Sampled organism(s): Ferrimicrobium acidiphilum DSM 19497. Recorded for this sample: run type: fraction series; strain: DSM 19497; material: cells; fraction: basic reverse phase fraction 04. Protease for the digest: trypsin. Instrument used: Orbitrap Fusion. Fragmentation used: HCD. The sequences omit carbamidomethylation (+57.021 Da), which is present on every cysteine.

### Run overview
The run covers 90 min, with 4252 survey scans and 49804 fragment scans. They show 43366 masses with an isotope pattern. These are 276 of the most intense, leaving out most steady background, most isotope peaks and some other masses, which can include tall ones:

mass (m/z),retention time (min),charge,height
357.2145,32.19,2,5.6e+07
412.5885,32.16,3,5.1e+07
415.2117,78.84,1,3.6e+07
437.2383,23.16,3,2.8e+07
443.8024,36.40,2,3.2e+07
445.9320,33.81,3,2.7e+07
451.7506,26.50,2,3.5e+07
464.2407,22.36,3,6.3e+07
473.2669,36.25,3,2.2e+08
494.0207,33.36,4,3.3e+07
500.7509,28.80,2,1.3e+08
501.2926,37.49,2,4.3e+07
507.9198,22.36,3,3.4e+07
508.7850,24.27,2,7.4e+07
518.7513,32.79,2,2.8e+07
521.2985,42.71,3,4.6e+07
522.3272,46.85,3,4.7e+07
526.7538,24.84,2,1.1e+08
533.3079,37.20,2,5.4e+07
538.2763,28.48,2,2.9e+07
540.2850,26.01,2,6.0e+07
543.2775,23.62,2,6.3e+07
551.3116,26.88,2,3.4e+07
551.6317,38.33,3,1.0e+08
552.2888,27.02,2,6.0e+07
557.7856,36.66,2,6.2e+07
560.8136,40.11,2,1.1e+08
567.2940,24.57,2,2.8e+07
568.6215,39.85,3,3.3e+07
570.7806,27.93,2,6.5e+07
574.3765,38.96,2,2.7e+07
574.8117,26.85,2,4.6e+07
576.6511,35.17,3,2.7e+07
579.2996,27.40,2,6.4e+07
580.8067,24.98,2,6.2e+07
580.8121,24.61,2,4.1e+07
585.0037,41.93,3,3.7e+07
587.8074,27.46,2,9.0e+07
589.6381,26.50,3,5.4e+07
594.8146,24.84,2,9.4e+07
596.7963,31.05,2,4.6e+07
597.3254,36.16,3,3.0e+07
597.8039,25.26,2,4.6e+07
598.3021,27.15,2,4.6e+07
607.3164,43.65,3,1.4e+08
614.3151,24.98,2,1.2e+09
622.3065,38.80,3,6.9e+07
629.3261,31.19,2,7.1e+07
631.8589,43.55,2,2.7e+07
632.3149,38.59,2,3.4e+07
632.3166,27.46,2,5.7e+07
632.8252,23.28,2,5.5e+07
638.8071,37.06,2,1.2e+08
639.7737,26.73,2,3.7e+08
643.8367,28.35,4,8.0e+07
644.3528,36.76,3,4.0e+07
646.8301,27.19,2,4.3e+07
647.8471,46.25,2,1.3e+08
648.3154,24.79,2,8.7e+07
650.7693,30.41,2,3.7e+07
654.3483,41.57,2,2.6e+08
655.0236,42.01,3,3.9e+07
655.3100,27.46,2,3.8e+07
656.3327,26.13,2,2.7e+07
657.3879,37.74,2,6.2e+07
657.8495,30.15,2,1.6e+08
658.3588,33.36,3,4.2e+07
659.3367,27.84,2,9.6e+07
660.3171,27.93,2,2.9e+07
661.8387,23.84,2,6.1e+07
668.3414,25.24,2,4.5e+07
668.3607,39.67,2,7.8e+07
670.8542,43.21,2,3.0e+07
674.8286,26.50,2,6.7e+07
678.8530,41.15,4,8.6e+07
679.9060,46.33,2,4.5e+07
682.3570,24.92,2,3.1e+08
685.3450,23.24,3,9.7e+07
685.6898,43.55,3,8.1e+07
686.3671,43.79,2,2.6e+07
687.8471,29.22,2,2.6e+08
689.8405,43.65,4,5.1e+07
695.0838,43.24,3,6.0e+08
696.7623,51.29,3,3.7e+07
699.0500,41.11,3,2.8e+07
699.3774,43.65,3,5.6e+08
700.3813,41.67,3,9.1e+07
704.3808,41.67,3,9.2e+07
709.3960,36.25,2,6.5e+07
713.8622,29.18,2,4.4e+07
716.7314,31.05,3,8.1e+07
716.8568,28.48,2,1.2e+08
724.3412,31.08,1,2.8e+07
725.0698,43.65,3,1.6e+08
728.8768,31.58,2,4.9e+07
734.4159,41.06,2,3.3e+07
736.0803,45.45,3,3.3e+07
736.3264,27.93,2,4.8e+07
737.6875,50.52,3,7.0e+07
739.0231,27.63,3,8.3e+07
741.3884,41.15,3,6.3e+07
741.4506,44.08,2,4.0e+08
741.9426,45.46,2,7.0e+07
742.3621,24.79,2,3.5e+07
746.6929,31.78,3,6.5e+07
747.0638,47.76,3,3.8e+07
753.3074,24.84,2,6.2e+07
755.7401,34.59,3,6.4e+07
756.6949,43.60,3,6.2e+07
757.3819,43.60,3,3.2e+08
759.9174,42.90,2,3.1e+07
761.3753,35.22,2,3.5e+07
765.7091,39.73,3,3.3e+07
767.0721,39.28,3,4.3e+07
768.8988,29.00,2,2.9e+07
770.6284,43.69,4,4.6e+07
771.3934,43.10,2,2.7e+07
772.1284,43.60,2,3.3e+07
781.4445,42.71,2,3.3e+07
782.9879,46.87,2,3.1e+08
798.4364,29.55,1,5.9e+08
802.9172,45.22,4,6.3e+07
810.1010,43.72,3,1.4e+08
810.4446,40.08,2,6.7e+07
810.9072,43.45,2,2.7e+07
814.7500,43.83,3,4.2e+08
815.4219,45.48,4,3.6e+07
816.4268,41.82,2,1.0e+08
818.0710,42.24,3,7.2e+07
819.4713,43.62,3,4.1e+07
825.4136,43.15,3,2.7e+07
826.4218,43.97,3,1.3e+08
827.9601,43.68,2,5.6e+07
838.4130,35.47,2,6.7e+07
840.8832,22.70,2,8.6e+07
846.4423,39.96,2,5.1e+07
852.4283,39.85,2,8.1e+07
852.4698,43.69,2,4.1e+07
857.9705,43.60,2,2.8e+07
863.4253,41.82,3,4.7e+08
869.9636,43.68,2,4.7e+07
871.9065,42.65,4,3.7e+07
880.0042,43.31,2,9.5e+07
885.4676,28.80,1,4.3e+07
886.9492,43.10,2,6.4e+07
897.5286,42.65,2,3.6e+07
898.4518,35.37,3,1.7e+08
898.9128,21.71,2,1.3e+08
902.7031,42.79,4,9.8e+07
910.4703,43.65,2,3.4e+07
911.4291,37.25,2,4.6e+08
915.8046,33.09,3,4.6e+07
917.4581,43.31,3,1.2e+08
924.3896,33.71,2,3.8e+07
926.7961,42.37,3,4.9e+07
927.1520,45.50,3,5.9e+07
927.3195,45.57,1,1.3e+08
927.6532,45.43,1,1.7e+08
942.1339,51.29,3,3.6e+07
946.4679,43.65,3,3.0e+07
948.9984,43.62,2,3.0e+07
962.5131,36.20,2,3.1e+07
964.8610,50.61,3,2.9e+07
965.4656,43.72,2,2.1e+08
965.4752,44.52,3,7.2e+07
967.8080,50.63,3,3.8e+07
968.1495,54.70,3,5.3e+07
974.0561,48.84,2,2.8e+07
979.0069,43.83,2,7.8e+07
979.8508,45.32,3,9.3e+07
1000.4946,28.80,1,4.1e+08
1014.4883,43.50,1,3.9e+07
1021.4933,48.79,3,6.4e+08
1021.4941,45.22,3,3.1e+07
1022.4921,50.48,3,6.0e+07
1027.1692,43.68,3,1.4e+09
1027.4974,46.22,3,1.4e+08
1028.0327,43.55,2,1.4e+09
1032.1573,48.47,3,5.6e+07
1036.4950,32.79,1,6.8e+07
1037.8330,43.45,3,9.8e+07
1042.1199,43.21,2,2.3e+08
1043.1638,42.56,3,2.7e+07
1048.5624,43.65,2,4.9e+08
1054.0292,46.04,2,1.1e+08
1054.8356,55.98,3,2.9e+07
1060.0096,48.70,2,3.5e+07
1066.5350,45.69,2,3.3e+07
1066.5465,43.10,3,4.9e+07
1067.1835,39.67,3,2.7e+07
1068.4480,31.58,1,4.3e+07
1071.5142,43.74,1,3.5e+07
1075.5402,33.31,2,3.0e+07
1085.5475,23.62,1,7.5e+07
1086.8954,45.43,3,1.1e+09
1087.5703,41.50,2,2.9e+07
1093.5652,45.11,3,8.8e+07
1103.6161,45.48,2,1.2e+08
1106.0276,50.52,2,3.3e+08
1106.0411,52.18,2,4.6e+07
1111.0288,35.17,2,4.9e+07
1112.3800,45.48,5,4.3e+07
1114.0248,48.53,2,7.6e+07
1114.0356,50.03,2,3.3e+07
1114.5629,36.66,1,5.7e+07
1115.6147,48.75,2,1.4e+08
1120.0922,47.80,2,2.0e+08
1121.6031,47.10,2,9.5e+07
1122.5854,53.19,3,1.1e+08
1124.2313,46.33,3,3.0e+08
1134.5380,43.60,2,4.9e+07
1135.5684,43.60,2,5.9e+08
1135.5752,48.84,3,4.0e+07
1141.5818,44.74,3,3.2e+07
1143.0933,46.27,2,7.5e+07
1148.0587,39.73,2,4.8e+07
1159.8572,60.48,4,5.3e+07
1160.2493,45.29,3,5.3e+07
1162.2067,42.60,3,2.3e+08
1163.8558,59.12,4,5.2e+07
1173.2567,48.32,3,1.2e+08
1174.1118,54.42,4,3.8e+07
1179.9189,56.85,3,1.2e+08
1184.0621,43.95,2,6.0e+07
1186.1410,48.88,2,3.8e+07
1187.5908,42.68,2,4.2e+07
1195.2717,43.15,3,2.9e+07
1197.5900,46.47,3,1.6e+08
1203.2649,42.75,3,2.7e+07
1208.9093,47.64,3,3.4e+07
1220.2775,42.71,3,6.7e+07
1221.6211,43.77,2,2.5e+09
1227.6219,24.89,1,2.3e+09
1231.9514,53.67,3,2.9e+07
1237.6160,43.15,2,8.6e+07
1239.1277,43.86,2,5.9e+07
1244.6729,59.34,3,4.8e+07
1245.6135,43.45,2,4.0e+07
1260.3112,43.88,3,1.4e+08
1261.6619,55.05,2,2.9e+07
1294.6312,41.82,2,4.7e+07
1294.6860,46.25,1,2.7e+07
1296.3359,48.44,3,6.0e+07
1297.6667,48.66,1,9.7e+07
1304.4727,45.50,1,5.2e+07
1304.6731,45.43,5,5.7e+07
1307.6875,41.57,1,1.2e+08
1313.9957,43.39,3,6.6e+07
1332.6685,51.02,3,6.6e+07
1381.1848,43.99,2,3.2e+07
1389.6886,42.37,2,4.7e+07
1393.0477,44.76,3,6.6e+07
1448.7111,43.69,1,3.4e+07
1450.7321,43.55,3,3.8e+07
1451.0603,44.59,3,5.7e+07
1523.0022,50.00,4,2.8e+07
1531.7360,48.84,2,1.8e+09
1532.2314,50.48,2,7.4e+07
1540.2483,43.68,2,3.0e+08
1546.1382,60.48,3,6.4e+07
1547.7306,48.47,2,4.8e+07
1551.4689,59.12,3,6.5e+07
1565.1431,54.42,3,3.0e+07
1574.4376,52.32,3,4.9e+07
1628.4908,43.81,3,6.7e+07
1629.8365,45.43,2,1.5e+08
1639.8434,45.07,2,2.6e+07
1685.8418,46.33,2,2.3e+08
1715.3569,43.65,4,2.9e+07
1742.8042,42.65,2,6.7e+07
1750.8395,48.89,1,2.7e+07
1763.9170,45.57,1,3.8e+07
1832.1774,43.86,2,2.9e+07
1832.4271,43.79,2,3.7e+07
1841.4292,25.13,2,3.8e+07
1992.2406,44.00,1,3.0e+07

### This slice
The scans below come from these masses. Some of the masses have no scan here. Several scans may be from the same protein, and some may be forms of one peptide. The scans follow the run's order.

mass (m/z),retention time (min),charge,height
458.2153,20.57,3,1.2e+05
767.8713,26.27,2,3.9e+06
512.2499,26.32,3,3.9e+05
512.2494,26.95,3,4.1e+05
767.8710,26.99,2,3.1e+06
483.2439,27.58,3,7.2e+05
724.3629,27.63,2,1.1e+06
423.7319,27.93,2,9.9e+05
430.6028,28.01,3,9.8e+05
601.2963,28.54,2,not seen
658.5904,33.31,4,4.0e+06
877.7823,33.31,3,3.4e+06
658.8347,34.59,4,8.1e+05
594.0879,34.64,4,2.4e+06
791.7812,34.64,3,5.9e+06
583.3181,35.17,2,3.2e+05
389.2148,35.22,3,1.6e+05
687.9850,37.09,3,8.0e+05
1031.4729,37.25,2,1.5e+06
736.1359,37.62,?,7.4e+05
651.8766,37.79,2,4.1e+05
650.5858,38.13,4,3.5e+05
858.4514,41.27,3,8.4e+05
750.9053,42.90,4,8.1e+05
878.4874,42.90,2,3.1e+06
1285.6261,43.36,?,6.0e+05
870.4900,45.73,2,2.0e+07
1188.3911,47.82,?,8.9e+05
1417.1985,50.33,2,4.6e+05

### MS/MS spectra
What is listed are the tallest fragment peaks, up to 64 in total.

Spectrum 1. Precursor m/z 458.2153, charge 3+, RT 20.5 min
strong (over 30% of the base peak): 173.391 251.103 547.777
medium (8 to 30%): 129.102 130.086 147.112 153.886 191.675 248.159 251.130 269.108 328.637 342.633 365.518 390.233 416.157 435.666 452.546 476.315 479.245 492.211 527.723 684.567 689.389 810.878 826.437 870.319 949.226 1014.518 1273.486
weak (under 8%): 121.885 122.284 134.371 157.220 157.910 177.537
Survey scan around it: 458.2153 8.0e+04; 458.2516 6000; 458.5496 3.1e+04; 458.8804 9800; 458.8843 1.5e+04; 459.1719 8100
What it could be:
#1 DYHMHGEIAATK | 99%
Source protein: Carbon monoxide dehydrogenase large chain (cutL2, A0A0D8FV27)
Labelled peaks: 147.112 y1; 248.159 y2; 390.233 y4; 689.389 y7; 826.437 y8; 479.245 y9++; 547.777 y10++; 365.518 y10+++; 416.157 b3; 342.633 b5++; 870.319 b7; 435.666 b7++; 492.211 b8++; 527.723 b9++; 129.102 y1-H2O; 130.086 y1-NH3; 251.103 a2; 452.546 precursor-NH3+++; 269.108 int(HM)

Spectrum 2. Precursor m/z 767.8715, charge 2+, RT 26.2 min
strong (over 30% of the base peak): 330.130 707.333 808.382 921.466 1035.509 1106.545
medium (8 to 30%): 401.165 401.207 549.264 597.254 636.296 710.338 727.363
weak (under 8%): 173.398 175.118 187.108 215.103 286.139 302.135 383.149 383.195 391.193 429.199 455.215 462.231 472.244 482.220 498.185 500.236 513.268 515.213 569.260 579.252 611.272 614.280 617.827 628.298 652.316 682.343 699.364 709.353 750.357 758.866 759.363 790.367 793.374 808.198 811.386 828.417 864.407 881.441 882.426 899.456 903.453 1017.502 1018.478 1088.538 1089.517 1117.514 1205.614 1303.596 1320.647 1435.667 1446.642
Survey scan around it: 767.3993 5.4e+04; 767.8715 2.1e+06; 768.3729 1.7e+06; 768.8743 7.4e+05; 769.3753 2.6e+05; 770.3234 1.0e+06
What it could be:
#1 VDDVANLTASSASQ[Deamidated]R | 98%
Source protein: non-specific serine/threonine protein kinase (spk1, A0A0D8FWM5)
Labelled peaks: 175.118 y1; 391.193 y3; 462.231 y4; 549.264 y5; 636.296 y6; 707.333 y7; 808.382 y8; 921.466 y9; 1035.509 y10; 1106.545 y11; 1205.614 y12; 1320.647 y13; 1435.667 y14; 215.103 b2; 330.130 b3; 429.199 b4; 500.236 b5; 614.280 b6; 727.363 b7; 828.417 b8; 899.456 b9; 790.367 y8-H2O; 903.453 y9-H2O; 1017.502 y10-H2O; 1018.478 y10-NH3; 1088.538 y11-H2O; 1089.517 y11-NH3; 652.316 y13-NH3++; 482.220 b5-H2O; 597.254 b6-NH3; 709.353 b7-H2O; 710.338 b7-NH3; 811.386 b8-NH3; 881.441 b9-H2O; 882.426 b9-NH3; 187.108 a2; 302.135 a3; 401.207 a4; 472.244 a5; 699.364 a7; 758.866 precursor-H2O++; 759.363 precursor-NH3++; 286.139 int(DVA); 401.165 int(DDVA)

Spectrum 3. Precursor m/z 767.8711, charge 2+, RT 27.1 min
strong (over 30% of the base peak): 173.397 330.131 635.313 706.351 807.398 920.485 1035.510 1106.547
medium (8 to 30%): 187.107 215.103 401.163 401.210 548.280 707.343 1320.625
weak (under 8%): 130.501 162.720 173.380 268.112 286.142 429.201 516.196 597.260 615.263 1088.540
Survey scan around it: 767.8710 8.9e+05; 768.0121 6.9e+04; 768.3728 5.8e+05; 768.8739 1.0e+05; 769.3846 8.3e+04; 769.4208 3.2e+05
The same precursor as scan 2. A modification may sit on another residue here, which would move the fragments between the two sites. The peaks in common include that scan's b2, b3, b4, y10 and y11.
What it could be:
#1 VDDVAN[Deamidated]LTASSASQR | 99%
Source protein: non-specific serine/threonine protein kinase (spk1, A0A0D8FWM5)
Labelled peaks: 548.280 y5; 635.313 y6; 706.351 y7; 807.398 y8; 920.485 y9; 1035.510 y10; 1106.547 y11; 215.103 b2; 330.131 b3; 429.201 b4; 615.263 b6; 1088.540 y11-H2O; 187.107 a2; 286.142 int(DVA)

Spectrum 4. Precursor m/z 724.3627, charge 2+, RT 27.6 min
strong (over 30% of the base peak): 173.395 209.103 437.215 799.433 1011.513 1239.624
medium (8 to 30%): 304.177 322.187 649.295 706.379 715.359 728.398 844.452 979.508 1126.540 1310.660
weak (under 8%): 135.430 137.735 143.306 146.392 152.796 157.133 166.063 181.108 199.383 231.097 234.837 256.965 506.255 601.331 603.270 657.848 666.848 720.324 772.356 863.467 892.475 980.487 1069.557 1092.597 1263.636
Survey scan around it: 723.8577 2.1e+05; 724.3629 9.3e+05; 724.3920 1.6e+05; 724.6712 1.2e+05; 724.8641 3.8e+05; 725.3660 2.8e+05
What it could be:
#1 HALDPDAPIIRDD | 99%
Source protein: Carbon monoxide dehydrogenase large chain (cutL2, A0A0D8FV27)
Labelled peaks: 728.398 y6; 799.433 y7; 1011.513 y9; 506.255 y9++; 1126.540 y10; 1239.624 y11; 1310.660 y12; 209.103 b2; 322.187 b3; 437.215 b4; 649.295 b6; 657.848 b12++; 304.177 b3-H2O; 181.108 a2; 715.359 precursor-H2O++

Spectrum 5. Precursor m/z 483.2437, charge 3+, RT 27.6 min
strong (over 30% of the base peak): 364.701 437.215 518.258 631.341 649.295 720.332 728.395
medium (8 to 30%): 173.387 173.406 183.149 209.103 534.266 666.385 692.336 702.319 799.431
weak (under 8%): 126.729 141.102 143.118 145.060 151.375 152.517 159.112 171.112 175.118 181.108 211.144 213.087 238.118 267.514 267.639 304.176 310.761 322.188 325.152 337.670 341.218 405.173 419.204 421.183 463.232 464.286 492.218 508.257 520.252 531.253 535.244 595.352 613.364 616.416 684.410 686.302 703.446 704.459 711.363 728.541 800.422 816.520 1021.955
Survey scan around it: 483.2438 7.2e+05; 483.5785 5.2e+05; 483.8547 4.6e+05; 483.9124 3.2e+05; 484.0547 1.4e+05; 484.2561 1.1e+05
Same neutral mass as scan 4, at another charge and at about the same time. The peaks in common include that scan's b2, b3, b4, b6, y6 and y7.
What it could be:
#1 HALDPDAPIIRDD | 99%
Source protein: Carbon monoxide dehydrogenase large chain (cutL2, A0A0D8FV27)
Labelled peaks: 405.173 y3; 518.258 y4; 631.341 y5; 728.395 y6; 364.701 y6++; 799.431 y7; 209.103 b2; 322.188 b3; 437.215 b4; 534.266 b5; 267.639 b5++; 649.295 b6; 325.152 b6++; 720.332 b7; 711.363 y6-NH3; 304.176 b3-H2O; 419.204 b4-H2O; 702.319 b7-H2O; 181.108 a2; 692.336 a7; 183.149 int(PI-CO); 211.144 int(PI); 213.087 int(DP)

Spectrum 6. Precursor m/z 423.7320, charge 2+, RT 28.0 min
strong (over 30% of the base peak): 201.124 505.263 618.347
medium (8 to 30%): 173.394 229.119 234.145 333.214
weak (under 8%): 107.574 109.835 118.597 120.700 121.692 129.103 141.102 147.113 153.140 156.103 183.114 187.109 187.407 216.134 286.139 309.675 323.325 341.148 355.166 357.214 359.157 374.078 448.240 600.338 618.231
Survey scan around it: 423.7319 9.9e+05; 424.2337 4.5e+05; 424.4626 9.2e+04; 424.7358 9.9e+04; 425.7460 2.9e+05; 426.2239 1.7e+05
What it could be:
#1 DLIGDVSK | 99%
Source protein: CCA-adding enzyme (cca, A0A0D8FT47)
Labelled peaks: 147.113 y1; 234.145 y2; 333.214 y3; 448.240 y4; 505.263 y5; 618.347 y6; 309.675 y6++; 229.119 b2; 129.103 y1-H2O; 216.134 y2-H2O; 600.338 y6-H2O; 357.214 y7-H2O++; 201.124 a2; 187.109 int(VS); 286.139 int(IGD); 359.157 int(GDVS)

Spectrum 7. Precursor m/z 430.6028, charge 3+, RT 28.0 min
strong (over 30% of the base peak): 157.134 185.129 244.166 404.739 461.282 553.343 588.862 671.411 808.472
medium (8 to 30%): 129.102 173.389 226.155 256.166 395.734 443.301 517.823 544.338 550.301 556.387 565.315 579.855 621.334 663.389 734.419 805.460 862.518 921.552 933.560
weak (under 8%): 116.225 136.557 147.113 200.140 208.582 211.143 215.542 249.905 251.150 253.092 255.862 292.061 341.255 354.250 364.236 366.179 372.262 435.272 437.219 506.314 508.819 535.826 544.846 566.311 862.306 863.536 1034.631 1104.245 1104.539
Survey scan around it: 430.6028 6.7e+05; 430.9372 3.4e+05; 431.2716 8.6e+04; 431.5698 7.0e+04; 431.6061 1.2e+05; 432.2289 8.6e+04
What it could be:
#1 LAALLHDIAKPK | 99%
Source protein: CCA-adding enzyme (cca, A0A0D8FT47)
Labelled peaks: 147.113 y1; 244.166 y2; 372.262 y3; 443.301 y4; 556.387 y5; 671.411 y6; 808.472 y7; 404.739 y7++; 921.552 y8; 461.282 y8++; 1034.631 y9; 517.823 y9++; 553.343 y10++; 588.862 y11++; 185.129 b2; 256.166 b3; 734.419 b7; 129.102 y1-H2O; 226.155 y2-H2O; 354.250 y3-H2O; 395.734 y7-H2O++; 508.819 y9-H2O++; 544.338 y10-H2O++; 579.855 y11-H2O++; 157.134 a2; 200.140 int(AK); 251.150 int(LH); 253.092 int(HD); 364.236 int(LLH); 366.179 int(LHD); 435.272 int(ALLH); 437.219 int(HDIA)

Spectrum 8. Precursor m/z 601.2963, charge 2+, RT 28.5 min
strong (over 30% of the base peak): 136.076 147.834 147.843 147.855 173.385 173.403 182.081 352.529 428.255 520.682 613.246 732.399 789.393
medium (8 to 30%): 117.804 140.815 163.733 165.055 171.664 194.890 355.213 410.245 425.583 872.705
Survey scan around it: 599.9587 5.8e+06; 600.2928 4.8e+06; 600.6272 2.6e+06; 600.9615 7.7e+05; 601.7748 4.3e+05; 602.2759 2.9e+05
What it could be: no confident match

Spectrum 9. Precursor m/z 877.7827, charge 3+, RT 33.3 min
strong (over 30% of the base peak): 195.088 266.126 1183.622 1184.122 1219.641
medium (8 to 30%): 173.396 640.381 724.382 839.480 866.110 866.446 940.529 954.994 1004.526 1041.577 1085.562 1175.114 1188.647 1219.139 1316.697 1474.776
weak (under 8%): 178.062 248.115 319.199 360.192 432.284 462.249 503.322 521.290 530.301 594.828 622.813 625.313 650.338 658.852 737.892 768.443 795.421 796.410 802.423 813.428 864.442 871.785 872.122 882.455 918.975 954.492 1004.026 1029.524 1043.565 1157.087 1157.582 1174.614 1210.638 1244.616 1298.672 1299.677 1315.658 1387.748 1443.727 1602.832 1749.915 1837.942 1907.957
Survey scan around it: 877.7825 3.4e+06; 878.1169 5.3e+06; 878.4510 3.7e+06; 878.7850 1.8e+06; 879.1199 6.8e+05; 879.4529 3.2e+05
What it could be:
#1 GHAPVYVASFQSAQFTTAQHALTAK | 99%
Source protein: non-specific serine/threonine protein kinase (spk1, A0A0D8FWM5)
Labelled peaks: 319.199 y3; 432.284 y4; 503.322 y5; 640.381 y6; 768.443 y7; 839.480 y8; 940.529 y9; 1041.577 y10; 521.290 y10++; 1188.647 y11; 594.828 y11++; 1316.697 y12; 658.852 y12++; 1387.748 y13; 1474.776 y14; 737.892 y14++; 1602.832 y15; 1749.915 y16; 918.975 y17++; 1907.957 y18; 954.492 y18++; 1004.026 y19++; 1085.562 y20++; 1183.622 y22++; 1219.139 y23++; 195.088 b2; 266.126 b3; 462.249 b5; 625.313 b6; 724.382 b7; 795.421 b8; 882.455 b9; 1029.524 b10; 1157.582 b11; 1244.616 b12; 622.813 b12++; 1315.658 b13; 1443.727 b14; 1157.087 b22++; 1299.677 y12-NH3; 650.338 y12-NH3++; 866.446 y16-H2O++; 1174.614 y22-H2O++; 1175.114 y22-NH3++; 1210.638 y23-NH3++; 248.115 b3-H2O; 864.442 b9-H2O; 871.785 precursor-H2O+++; 872.122 precursor-NH3+++; 360.192 int(PVY); 530.301 int(PVYVA); 954.994 y18++ 13C; 1004.526 y19++ 13C; 1184.122 y22++ 13C; 1219.641 y23++ 13C

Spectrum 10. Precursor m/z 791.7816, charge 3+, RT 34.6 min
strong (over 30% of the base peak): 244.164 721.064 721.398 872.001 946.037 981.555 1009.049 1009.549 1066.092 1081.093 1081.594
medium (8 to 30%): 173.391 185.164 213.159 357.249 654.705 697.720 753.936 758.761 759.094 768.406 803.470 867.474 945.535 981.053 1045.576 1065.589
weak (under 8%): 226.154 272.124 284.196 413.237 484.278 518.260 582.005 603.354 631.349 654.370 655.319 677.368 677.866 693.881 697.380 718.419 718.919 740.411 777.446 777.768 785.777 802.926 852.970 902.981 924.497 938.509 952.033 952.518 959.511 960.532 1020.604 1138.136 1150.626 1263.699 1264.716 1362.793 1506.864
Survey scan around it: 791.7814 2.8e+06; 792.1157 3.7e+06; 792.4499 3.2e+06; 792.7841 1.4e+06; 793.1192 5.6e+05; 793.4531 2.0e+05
What it could be:
#1 VIAEAFHVATTGRPGPVVVDLPK | 99%
Source protein: Acetolactate synthase (ilvB1, A0A0D8FW45)
Labelled peaks: 244.164 y2; 357.249 y3; 1020.604 y10; 718.419 y14++; 1506.864 y15; 753.936 y15++; 803.470 y16++; 872.001 y17++; 945.535 y18++; 981.053 y19++; 1045.576 y20++; 697.380 y20+++; 1081.093 y21++; 721.064 y21+++; 758.761 y22+++; 213.159 b2; 284.196 b3; 413.237 b4; 484.278 b5; 631.349 b6; 768.406 b7; 867.474 b8; 938.509 b9; 677.368 b13++; 802.926 b16++; 1009.049 b20++; 1065.589 b21++; 226.154 y2-H2O; 185.164 a2; 603.354 a6; 740.411 a7; 785.777 precursor-H2O+++; 272.124 int(AEA); 677.866 b13++ 13C; 718.919 y14++ 13C; 721.398 y21+++ 13C; 759.094 y22+++ 13C; 946.037 y18++ 13C; 981.555 y19++ 13C; 1009.549 b20++ 13C; 1066.092 b21++ 13C; 1081.594 y21++ 13C

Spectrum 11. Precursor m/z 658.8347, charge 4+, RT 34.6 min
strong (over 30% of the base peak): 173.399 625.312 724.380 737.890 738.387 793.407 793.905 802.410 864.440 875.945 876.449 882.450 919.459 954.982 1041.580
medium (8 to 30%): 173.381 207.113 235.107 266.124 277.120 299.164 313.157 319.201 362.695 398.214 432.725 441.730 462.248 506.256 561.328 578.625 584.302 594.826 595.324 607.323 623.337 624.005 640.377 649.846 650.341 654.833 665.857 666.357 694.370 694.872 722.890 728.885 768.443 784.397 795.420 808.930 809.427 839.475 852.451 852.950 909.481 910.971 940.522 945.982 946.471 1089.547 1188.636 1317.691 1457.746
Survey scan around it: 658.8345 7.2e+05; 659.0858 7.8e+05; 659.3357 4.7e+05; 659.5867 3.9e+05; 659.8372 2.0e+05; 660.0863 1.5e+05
Relative to scan 9, this peptide measures about 0.98 Da heavier. Shared peaks include that scan's y6, y7, y8, y9, y10, y11, y11++ and y14++. Moved by the same mass, divided by the ion's charge: scan 9's y17++ to 919.459, y18++ to 954.982.
What it could be:
#1 GHAPVYVASFQ[Deamidated]SAQFTTAQHALTAK | 50%
#2 GHAPVYVASFQSAQ[Deamidated]FTTAQHALTAK | 45%
The peaks do not settle the modification site.
Source protein: non-specific serine/threonine protein kinase (spk1, A0A0D8FWM5)
Labelled peaks, taking the likeliest candidate: 319.201 y3; 640.377 y6; 768.443 y7; 839.475 y8; 940.522 y9; 1041.580 y10; 1188.636 y11; 594.826 y11++; 694.370 y13++; 737.890 y14++; 802.410 y15++; 875.945 y16++; 584.302 y16+++; 919.459 y17++; 954.982 y18++; 266.124 b3; 462.248 b5; 625.312 b6; 313.157 b6++; 724.380 b7; 362.695 b7++; 795.420 b8; 398.214 b8++; 882.450 b9; 441.730 b9++; 649.846 y12-H2O++; 650.341 y12-NH3++; 1457.746 y14-NH3; 728.885 y14-H2O++; 793.407 y15-H2O++; 793.905 y15-NH3++; 945.982 y18-H2O++; 946.471 y18-NH3++; 864.440 b9-H2O; 432.725 b9-H2O++; 506.256 b10-H2O++; 207.113 int(SF-CO); 235.107 int(SF); 277.120 int(FQ[Deamidated]); 595.324 y11++ 13C; 694.872 y13++ 13C; 738.387 y14++ 13C; 876.449 y16++ 13C

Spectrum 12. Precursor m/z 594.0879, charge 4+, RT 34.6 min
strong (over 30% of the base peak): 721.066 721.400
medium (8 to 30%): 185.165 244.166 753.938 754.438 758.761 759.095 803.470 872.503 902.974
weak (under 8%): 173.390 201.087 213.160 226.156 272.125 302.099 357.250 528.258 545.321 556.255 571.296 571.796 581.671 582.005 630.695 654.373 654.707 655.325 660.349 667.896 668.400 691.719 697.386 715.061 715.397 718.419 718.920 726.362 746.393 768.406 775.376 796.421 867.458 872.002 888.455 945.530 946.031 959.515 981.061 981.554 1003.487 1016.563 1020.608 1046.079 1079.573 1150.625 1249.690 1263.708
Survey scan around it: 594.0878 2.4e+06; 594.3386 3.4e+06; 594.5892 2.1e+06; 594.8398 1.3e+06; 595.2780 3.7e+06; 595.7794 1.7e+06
The same neutral mass as scan 10, at another charge and at about the same time. Shared peaks include that scan's y15++, y16++, y17++, y18++, y19++, y20+++, y21+++ and y22+++.
What it could be:
#1 VIAEAFHVATTGRPGPVVVDLPK | 99%
Source protein: Acetolactate synthase (ilvB1, A0A0D8FW45)
Labelled peaks: 244.166 y2; 357.250 y3; 1020.608 y10; 667.896 y13++; 718.419 y14++; 753.938 y15++; 803.470 y16++; 872.002 y17++; 581.671 y17+++; 945.530 y18++; 630.695 y18+++; 981.061 y19++; 654.373 y19+++; 697.386 y20+++; 721.066 y21+++; 758.761 y22+++; 213.160 b2; 768.406 b7; 226.156 y2-H2O; 185.165 a2; 201.087 int(AE); 272.125 int(AEA); 582.005 y17+++ 13C; 654.707 y19+++ 13C; 668.400 y13++ 13C; 718.920 y14++ 13C; 721.400 y21+++ 13C; 754.438 y15++ 13C; 759.095 y22+++ 13C; 872.503 y17++ 13C; 946.031 y18++ 13C; 981.554 y19++ 13C

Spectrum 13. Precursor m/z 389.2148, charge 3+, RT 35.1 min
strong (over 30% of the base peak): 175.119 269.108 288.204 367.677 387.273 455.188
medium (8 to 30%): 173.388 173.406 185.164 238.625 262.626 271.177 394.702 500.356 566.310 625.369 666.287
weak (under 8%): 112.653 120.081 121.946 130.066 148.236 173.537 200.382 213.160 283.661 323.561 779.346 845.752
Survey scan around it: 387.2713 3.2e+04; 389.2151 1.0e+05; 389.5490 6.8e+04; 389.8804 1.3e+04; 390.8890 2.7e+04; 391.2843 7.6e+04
What it could be:
#1 MHWPNIVLR | 99%
Source protein: T4-like virus tail tube protein gp19 (FEAC_09160, A0A0D8FWA7)
Labelled peaks: 175.119 y1; 288.204 y2; 387.273 y3; 500.356 y4; 269.108 b2; 455.188 b3; 666.287 b5; 271.177 y2-NH3; 185.164 int(IV-CO); 213.160 int(IV)

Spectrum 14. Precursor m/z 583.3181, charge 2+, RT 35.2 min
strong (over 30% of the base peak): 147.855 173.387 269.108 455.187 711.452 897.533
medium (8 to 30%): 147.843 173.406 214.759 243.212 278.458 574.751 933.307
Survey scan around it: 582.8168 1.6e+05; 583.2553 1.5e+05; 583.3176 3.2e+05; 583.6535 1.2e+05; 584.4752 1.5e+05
What it could be:
#1 MHWPNIVLR | 90%
Source protein: T4-like virus tail tube protein gp19 (FEAC_09160, A0A0D8FWA7)
Labelled peaks: 711.452 y6; 897.533 y7; 269.108 b2; 455.187 b3

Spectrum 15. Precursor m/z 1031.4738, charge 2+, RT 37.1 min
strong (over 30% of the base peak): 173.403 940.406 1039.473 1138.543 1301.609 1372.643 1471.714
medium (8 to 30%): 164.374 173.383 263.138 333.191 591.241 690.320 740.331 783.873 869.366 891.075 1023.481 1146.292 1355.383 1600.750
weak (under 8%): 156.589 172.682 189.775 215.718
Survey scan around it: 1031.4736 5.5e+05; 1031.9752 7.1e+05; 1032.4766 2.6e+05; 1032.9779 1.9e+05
What it could be:
#1 FQ[Deamidated]GQEVAYVVAEDEYSAR | 80%
#2 FQGQ[Deamidated]EVAYVVAEDEYSAR | 15%
The peaks do not settle the modification site.
Source protein: Carbon monoxide dehydrogenase large chain (cutL2, A0A0D8FV27)
Labelled peaks, taking the likeliest candidate: 333.191 y3; 740.331 y6; 869.366 y7; 940.406 y8; 1039.473 y9; 1138.543 y10; 1301.609 y11; 1372.643 y12; 1471.714 y13; 1600.750 y14; 591.241 b5; 690.320 b6; 1023.481 b9; 263.138 int(YV)

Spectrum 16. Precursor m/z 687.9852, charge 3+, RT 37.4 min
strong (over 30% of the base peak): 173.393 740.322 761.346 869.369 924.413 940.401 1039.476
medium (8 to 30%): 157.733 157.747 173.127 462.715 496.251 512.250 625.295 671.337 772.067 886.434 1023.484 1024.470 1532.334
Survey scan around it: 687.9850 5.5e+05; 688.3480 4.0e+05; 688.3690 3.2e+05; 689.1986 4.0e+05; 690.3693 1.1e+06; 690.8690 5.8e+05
What it could be:
#1 FQ[Deamidated]GQEVAYVVAEDEYSAR | 50%
#2 FQGQ[Deamidated]EVAYVVAEDEYSAR | 35%
#3 other | 15%
The peaks do not settle the modification site.
Source protein: Carbon monoxide dehydrogenase large chain (cutL2, A0A0D8FV27)
Labelled peaks, taking the likeliest candidate: 496.251 y4; 625.295 y5; 740.322 y6; 869.369 y7; 940.401 y8; 1039.476 y9; 761.346 b7; 924.413 b8; 1023.484 b9

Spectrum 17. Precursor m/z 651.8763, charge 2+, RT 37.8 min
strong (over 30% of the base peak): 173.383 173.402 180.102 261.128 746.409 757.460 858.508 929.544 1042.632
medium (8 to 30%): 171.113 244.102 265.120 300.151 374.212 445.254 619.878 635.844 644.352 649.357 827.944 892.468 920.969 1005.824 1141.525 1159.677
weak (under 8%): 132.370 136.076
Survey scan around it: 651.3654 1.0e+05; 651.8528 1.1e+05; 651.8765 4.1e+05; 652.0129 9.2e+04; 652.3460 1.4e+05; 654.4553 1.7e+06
What it could be:
#1 LM[Oxidation]IATPASLLTR | 90%
Source protein: Large ribosomal subunit protein uL4 (rplD, A0A0D8FWT1)
Labelled peaks: 757.460 y7; 858.508 y8; 929.544 y9; 1042.632 y10; 261.128 b2; 374.212 b3; 445.254 b4; 619.878 precursor-CH4SO++

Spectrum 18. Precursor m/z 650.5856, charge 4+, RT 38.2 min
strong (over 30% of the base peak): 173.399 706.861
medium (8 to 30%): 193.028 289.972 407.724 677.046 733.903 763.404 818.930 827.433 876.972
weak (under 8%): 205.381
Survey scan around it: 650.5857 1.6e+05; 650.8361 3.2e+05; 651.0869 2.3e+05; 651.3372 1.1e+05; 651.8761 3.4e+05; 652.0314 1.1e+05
What it could be:
#1 GSSLSTSQVVQIGAATASALAYSHHR | 60%
#2 other | 40%
Source protein: non-specific serine/threonine protein kinase (spk1, A0A0D8FWM5), if the peptide is right
Labelled peaks: 706.861 y14++; 763.404 y15++; 827.433 y16++; 876.972 y17++

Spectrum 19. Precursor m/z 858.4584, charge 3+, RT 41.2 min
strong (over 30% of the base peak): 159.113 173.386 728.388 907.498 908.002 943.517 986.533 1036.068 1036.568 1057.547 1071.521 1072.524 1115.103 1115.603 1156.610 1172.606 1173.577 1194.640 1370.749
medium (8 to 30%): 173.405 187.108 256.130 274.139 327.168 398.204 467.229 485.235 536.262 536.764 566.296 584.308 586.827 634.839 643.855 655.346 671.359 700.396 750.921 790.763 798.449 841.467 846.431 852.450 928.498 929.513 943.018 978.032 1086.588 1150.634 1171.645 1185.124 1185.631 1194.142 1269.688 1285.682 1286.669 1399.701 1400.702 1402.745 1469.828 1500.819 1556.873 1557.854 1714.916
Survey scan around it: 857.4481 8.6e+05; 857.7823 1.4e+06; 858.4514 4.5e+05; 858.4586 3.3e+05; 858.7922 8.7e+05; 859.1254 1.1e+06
What it could be:
#1 SVSAGTVSAVGTSVTLVESLGPHYVR | 99%
Source protein: non-specific serine/threonine protein kinase (spk1, A0A0D8FWM5)
Labelled peaks: 671.359 y5; 728.388 y6; 841.467 y7; 928.498 y8; 1057.547 y9; 1156.610 y10; 1269.688 y11; 1370.749 y12; 1469.828 y13; 1556.873 y14; 1714.916 y16; 907.498 y17++; 943.018 y18++; 986.533 y19++; 1036.068 y20++; 1086.588 y21++; 1115.103 y22++; 1150.634 y23++; 1194.142 y24++; 187.108 b2; 274.139 b3; 978.032 y19-NH3++; 1185.124 y24-H2O++; 256.130 b3-H2O; 327.168 b4-H2O; 485.235 b6-H2O; 584.308 b7-H2O; 1185.631 b14-H2O; 1286.669 b15-H2O; 159.113 a2; 852.450 precursor-H2O+++; 908.002 y17++ 13C; 1036.568 y20++ 13C; 1115.603 y22++ 13C; 1194.640 y24++ 13C

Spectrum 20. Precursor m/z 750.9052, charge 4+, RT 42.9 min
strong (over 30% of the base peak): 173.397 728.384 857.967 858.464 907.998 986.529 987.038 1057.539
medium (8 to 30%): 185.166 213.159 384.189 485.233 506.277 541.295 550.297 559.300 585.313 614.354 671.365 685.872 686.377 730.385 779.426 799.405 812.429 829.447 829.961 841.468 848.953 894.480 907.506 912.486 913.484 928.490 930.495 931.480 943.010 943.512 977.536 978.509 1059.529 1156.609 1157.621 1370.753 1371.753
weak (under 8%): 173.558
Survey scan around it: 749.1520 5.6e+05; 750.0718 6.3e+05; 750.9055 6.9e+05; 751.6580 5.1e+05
Against scan 19, the neutral mass is about 427.24 Da heavier. Recurring here: scan 19's y7, y8, y9, y10, y12, y17++, y18++ and y19++. Moved by the same mass: scan 19's b2 to 614.354 (b6 here).
What it could be:
#1 VISQSVSAGTVSAVGTSVTLVESLGPHYVR | 99%
Source protein: non-specific serine/threonine protein kinase (spk1, A0A0D8FWM5)
Labelled peaks: 671.365 y5; 728.384 y6; 841.468 y7; 928.490 y8; 1057.539 y9; 1156.609 y10; 1370.753 y12; 685.872 y12++; 857.967 y16++; 907.506 y17++; 943.010 y18++; 986.529 y19++; 858.464 y26+++; 213.159 b2; 614.354 b6; 829.447 b9; 930.495 b10; 848.953 y16-H2O++; 977.536 y19-H2O++; 812.429 b9-NH3; 912.486 b10-H2O; 185.166 a2; 686.377 y12++ 13C; 943.512 y18++ 13C; 987.038 y19++ 13C; 1157.621 y10 13C; 1371.753 y12 13C

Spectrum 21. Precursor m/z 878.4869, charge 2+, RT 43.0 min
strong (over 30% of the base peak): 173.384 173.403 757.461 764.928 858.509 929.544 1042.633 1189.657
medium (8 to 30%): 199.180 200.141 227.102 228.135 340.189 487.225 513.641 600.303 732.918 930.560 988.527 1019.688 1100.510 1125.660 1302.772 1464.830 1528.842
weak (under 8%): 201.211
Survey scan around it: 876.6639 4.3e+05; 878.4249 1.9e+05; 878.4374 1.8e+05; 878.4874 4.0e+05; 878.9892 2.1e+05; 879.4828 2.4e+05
Against scan 17, the neutral mass is about 453.22 Da heavier. The peaks in common include scan 17's y7, y8, y9 and y10.
What it could be:
#1 NLPELM[Oxidation]IATPASLLTR | 90%
Source protein: Large ribosomal subunit protein uL4 (rplD, A0A0D8FWT1)
Labelled peaks: 757.461 y7; 858.509 y8; 929.544 y9; 1042.633 y10; 1189.657 y11; 1528.842 y14; 764.928 y14++; 228.135 b2; 1125.660 y11-CH4SO; 200.141 a2; 227.102 int(PE); 340.189 int(LPE); 487.225 int(PELM[Oxidation])

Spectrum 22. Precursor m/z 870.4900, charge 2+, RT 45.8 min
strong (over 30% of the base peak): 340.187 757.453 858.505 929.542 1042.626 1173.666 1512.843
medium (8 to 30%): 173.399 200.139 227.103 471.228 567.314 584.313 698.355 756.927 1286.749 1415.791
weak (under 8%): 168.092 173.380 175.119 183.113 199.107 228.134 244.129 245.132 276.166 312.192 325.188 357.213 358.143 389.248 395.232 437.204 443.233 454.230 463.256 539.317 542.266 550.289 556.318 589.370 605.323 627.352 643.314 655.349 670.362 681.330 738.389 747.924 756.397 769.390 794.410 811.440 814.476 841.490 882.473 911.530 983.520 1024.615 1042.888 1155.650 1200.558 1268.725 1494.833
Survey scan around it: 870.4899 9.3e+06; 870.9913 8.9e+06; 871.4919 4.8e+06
Relative to scan 21, this peptide measures about 15.99 Da lighter. Shared peaks include scan 21's b2, y7, y8, y9 and y10. Shifted by that mass, divided by the ion's charge: that scan's y11 to 1173.666, y14 to 1512.843, y14++ to 756.927.
What it could be:
#1 NLPELMIATPASLLTR | 99%
Source protein: Large ribosomal subunit protein uL4 (rplD, A0A0D8FWT1)
Labelled peaks: 175.119 y1; 276.166 y2; 389.248 y3; 589.370 y5; 757.453 y7; 858.505 y8; 929.542 y9; 1042.626 y10; 1173.666 y11; 1286.749 y12; 1415.791 y13; 1512.843 y14; 756.927 y14++; 228.134 b2; 325.188 b3; 454.230 b4; 567.314 b5; 698.355 b6; 811.440 b7; 882.473 b8; 983.520 b9; 911.530 y9-H2O; 1024.615 y10-H2O; 1155.650 y11-H2O; 1494.833 y14-H2O; 747.924 y14-H2O++; 437.204 b4-NH3; 550.289 b5-NH3; 681.330 b6-NH3; 794.410 b7-NH3; 200.139 a2; 539.317 a5; 670.362 a6; 199.107 int(TP); 227.103 int(PE); 245.132 int(LM); 340.187 int(LPE); 471.228 int(PELM); 584.313 int(PELMI); 655.349 int(PELMIA)

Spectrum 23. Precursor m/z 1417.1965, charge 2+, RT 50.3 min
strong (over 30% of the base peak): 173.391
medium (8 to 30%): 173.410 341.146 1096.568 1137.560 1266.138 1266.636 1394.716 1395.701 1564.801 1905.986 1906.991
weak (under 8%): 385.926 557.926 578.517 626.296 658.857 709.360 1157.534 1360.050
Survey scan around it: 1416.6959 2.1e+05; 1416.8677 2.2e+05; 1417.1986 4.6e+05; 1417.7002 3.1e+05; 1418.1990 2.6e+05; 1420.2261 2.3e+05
What it could be:
#1 ATEPGADPSTPLMGIGLSFFTEGVGAGPR with an M+1 precursor | 60%
#2 other | 40%
Source protein: Carbon monoxide dehydrogenase large chain (cutL2, A0A0D8FV27), if the peptide is right
Labelled peaks: 1394.716 y14; 1564.801 y16; 1905.986 y19; 1266.138 y26++; 1137.560 b12; 341.146 int(PGAD); 1266.636 y26++ 13C; 1906.991 y19 13C

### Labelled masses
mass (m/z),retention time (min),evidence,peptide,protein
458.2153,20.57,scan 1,DYHMHGEIAATK,cutL2
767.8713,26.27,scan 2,VDDVANLTASSASQ[Deamidated]R,spk1
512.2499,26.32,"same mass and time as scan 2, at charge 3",VDDVANLTASSASQ[Deamidated]R,spk1
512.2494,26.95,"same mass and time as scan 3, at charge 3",VDDVAN[Deamidated]LTASSASQR,spk1
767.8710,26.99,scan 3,VDDVAN[Deamidated]LTASSASQR,spk1
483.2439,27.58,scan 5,HALDPDAPIIRDD,cutL2
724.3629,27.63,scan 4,HALDPDAPIIRDD,cutL2
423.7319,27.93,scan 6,DLIGDVSK,cca
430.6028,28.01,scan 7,LAALLHDIAKPK,cca
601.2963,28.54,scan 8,not assigned,-
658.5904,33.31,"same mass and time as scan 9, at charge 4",GHAPVYVASFQSAQFTTAQHALTAK,spk1
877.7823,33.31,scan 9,GHAPVYVASFQSAQFTTAQHALTAK,spk1
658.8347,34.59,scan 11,GHAPVYVASFQ[Deamidated]SAQFTTAQHALTAK (site uncertain),spk1
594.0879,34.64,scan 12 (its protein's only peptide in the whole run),VIAEAFHVATTGRPGPVVVDLPK,ilvB1 (rests on one peptide)
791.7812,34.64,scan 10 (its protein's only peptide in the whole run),VIAEAFHVATTGRPGPVVVDLPK,ilvB1 (rests on one peptide)
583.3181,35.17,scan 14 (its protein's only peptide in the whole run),MHWPNIVLR,T4-like virus tail tube protein gp19 (A0A0D8FWA7) (rests on one peptide)
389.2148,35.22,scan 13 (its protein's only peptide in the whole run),MHWPNIVLR,T4-like virus tail tube protein gp19 (A0A0D8FWA7) (rests on one peptide)
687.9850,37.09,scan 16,FQ[Deamidated]GQEVAYVVAEDEYSAR (site uncertain),cutL2
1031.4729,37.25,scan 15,FQ[Deamidated]GQEVAYVVAEDEYSAR (site uncertain),cutL2
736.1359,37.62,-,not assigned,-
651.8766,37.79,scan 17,LM[Oxidation]IATPASLLTR,rplD
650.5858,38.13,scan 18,GSSLSTSQVVQIGAATASALAYSHHR (uncertain),"spk1, if the peptide is right"
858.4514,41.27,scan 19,SVSAGTVSAVGTSVTLVESLGPHYVR,spk1
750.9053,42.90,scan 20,VISQSVSAGTVSAVGTSVTLVESLGPHYVR,spk1
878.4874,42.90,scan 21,NLPELM[Oxidation]IATPASLLTR,rplD
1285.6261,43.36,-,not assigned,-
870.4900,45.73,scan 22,NLPELMIATPASLLTR,rplD
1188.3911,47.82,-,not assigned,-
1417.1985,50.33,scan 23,ATEPGADPSTPLMGIGLSFFTEGVGAGPR with an M+1 precursor (uncertain),"cutL2, if the peptide is right"

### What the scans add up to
- Scans 1, 4, 5, 15 and 16: 3 peptides of Carbon monoxide dehydrogenase large chain (cutL2, A0A0D8FV27). These scans cover residues 113-130, 151-163 and 304-315 of its 807 residues. Scan 23 may belong here too.
- Scans 2, 3, 9, 11, 19 and 20: 4 peptides of non-specific serine/threonine protein kinase (spk1, A0A0D8FWM5). These scans cover residues 379-393, 441-465 and 550-579 of its 637 residues. Scan 18 may belong here too.
- Scans 6 and 7: 2 peptides of CCA-adding enzyme (cca, A0A0D8FT47). These scans cover residues 278-289 and 323-330 of its 464 residues.
- Scans 17, 21 and 22: 2 peptides of Large ribosomal subunit protein uL4 (rplD, A0A0D8FWT1). These scans cover residues 170-185 of its 213 residues.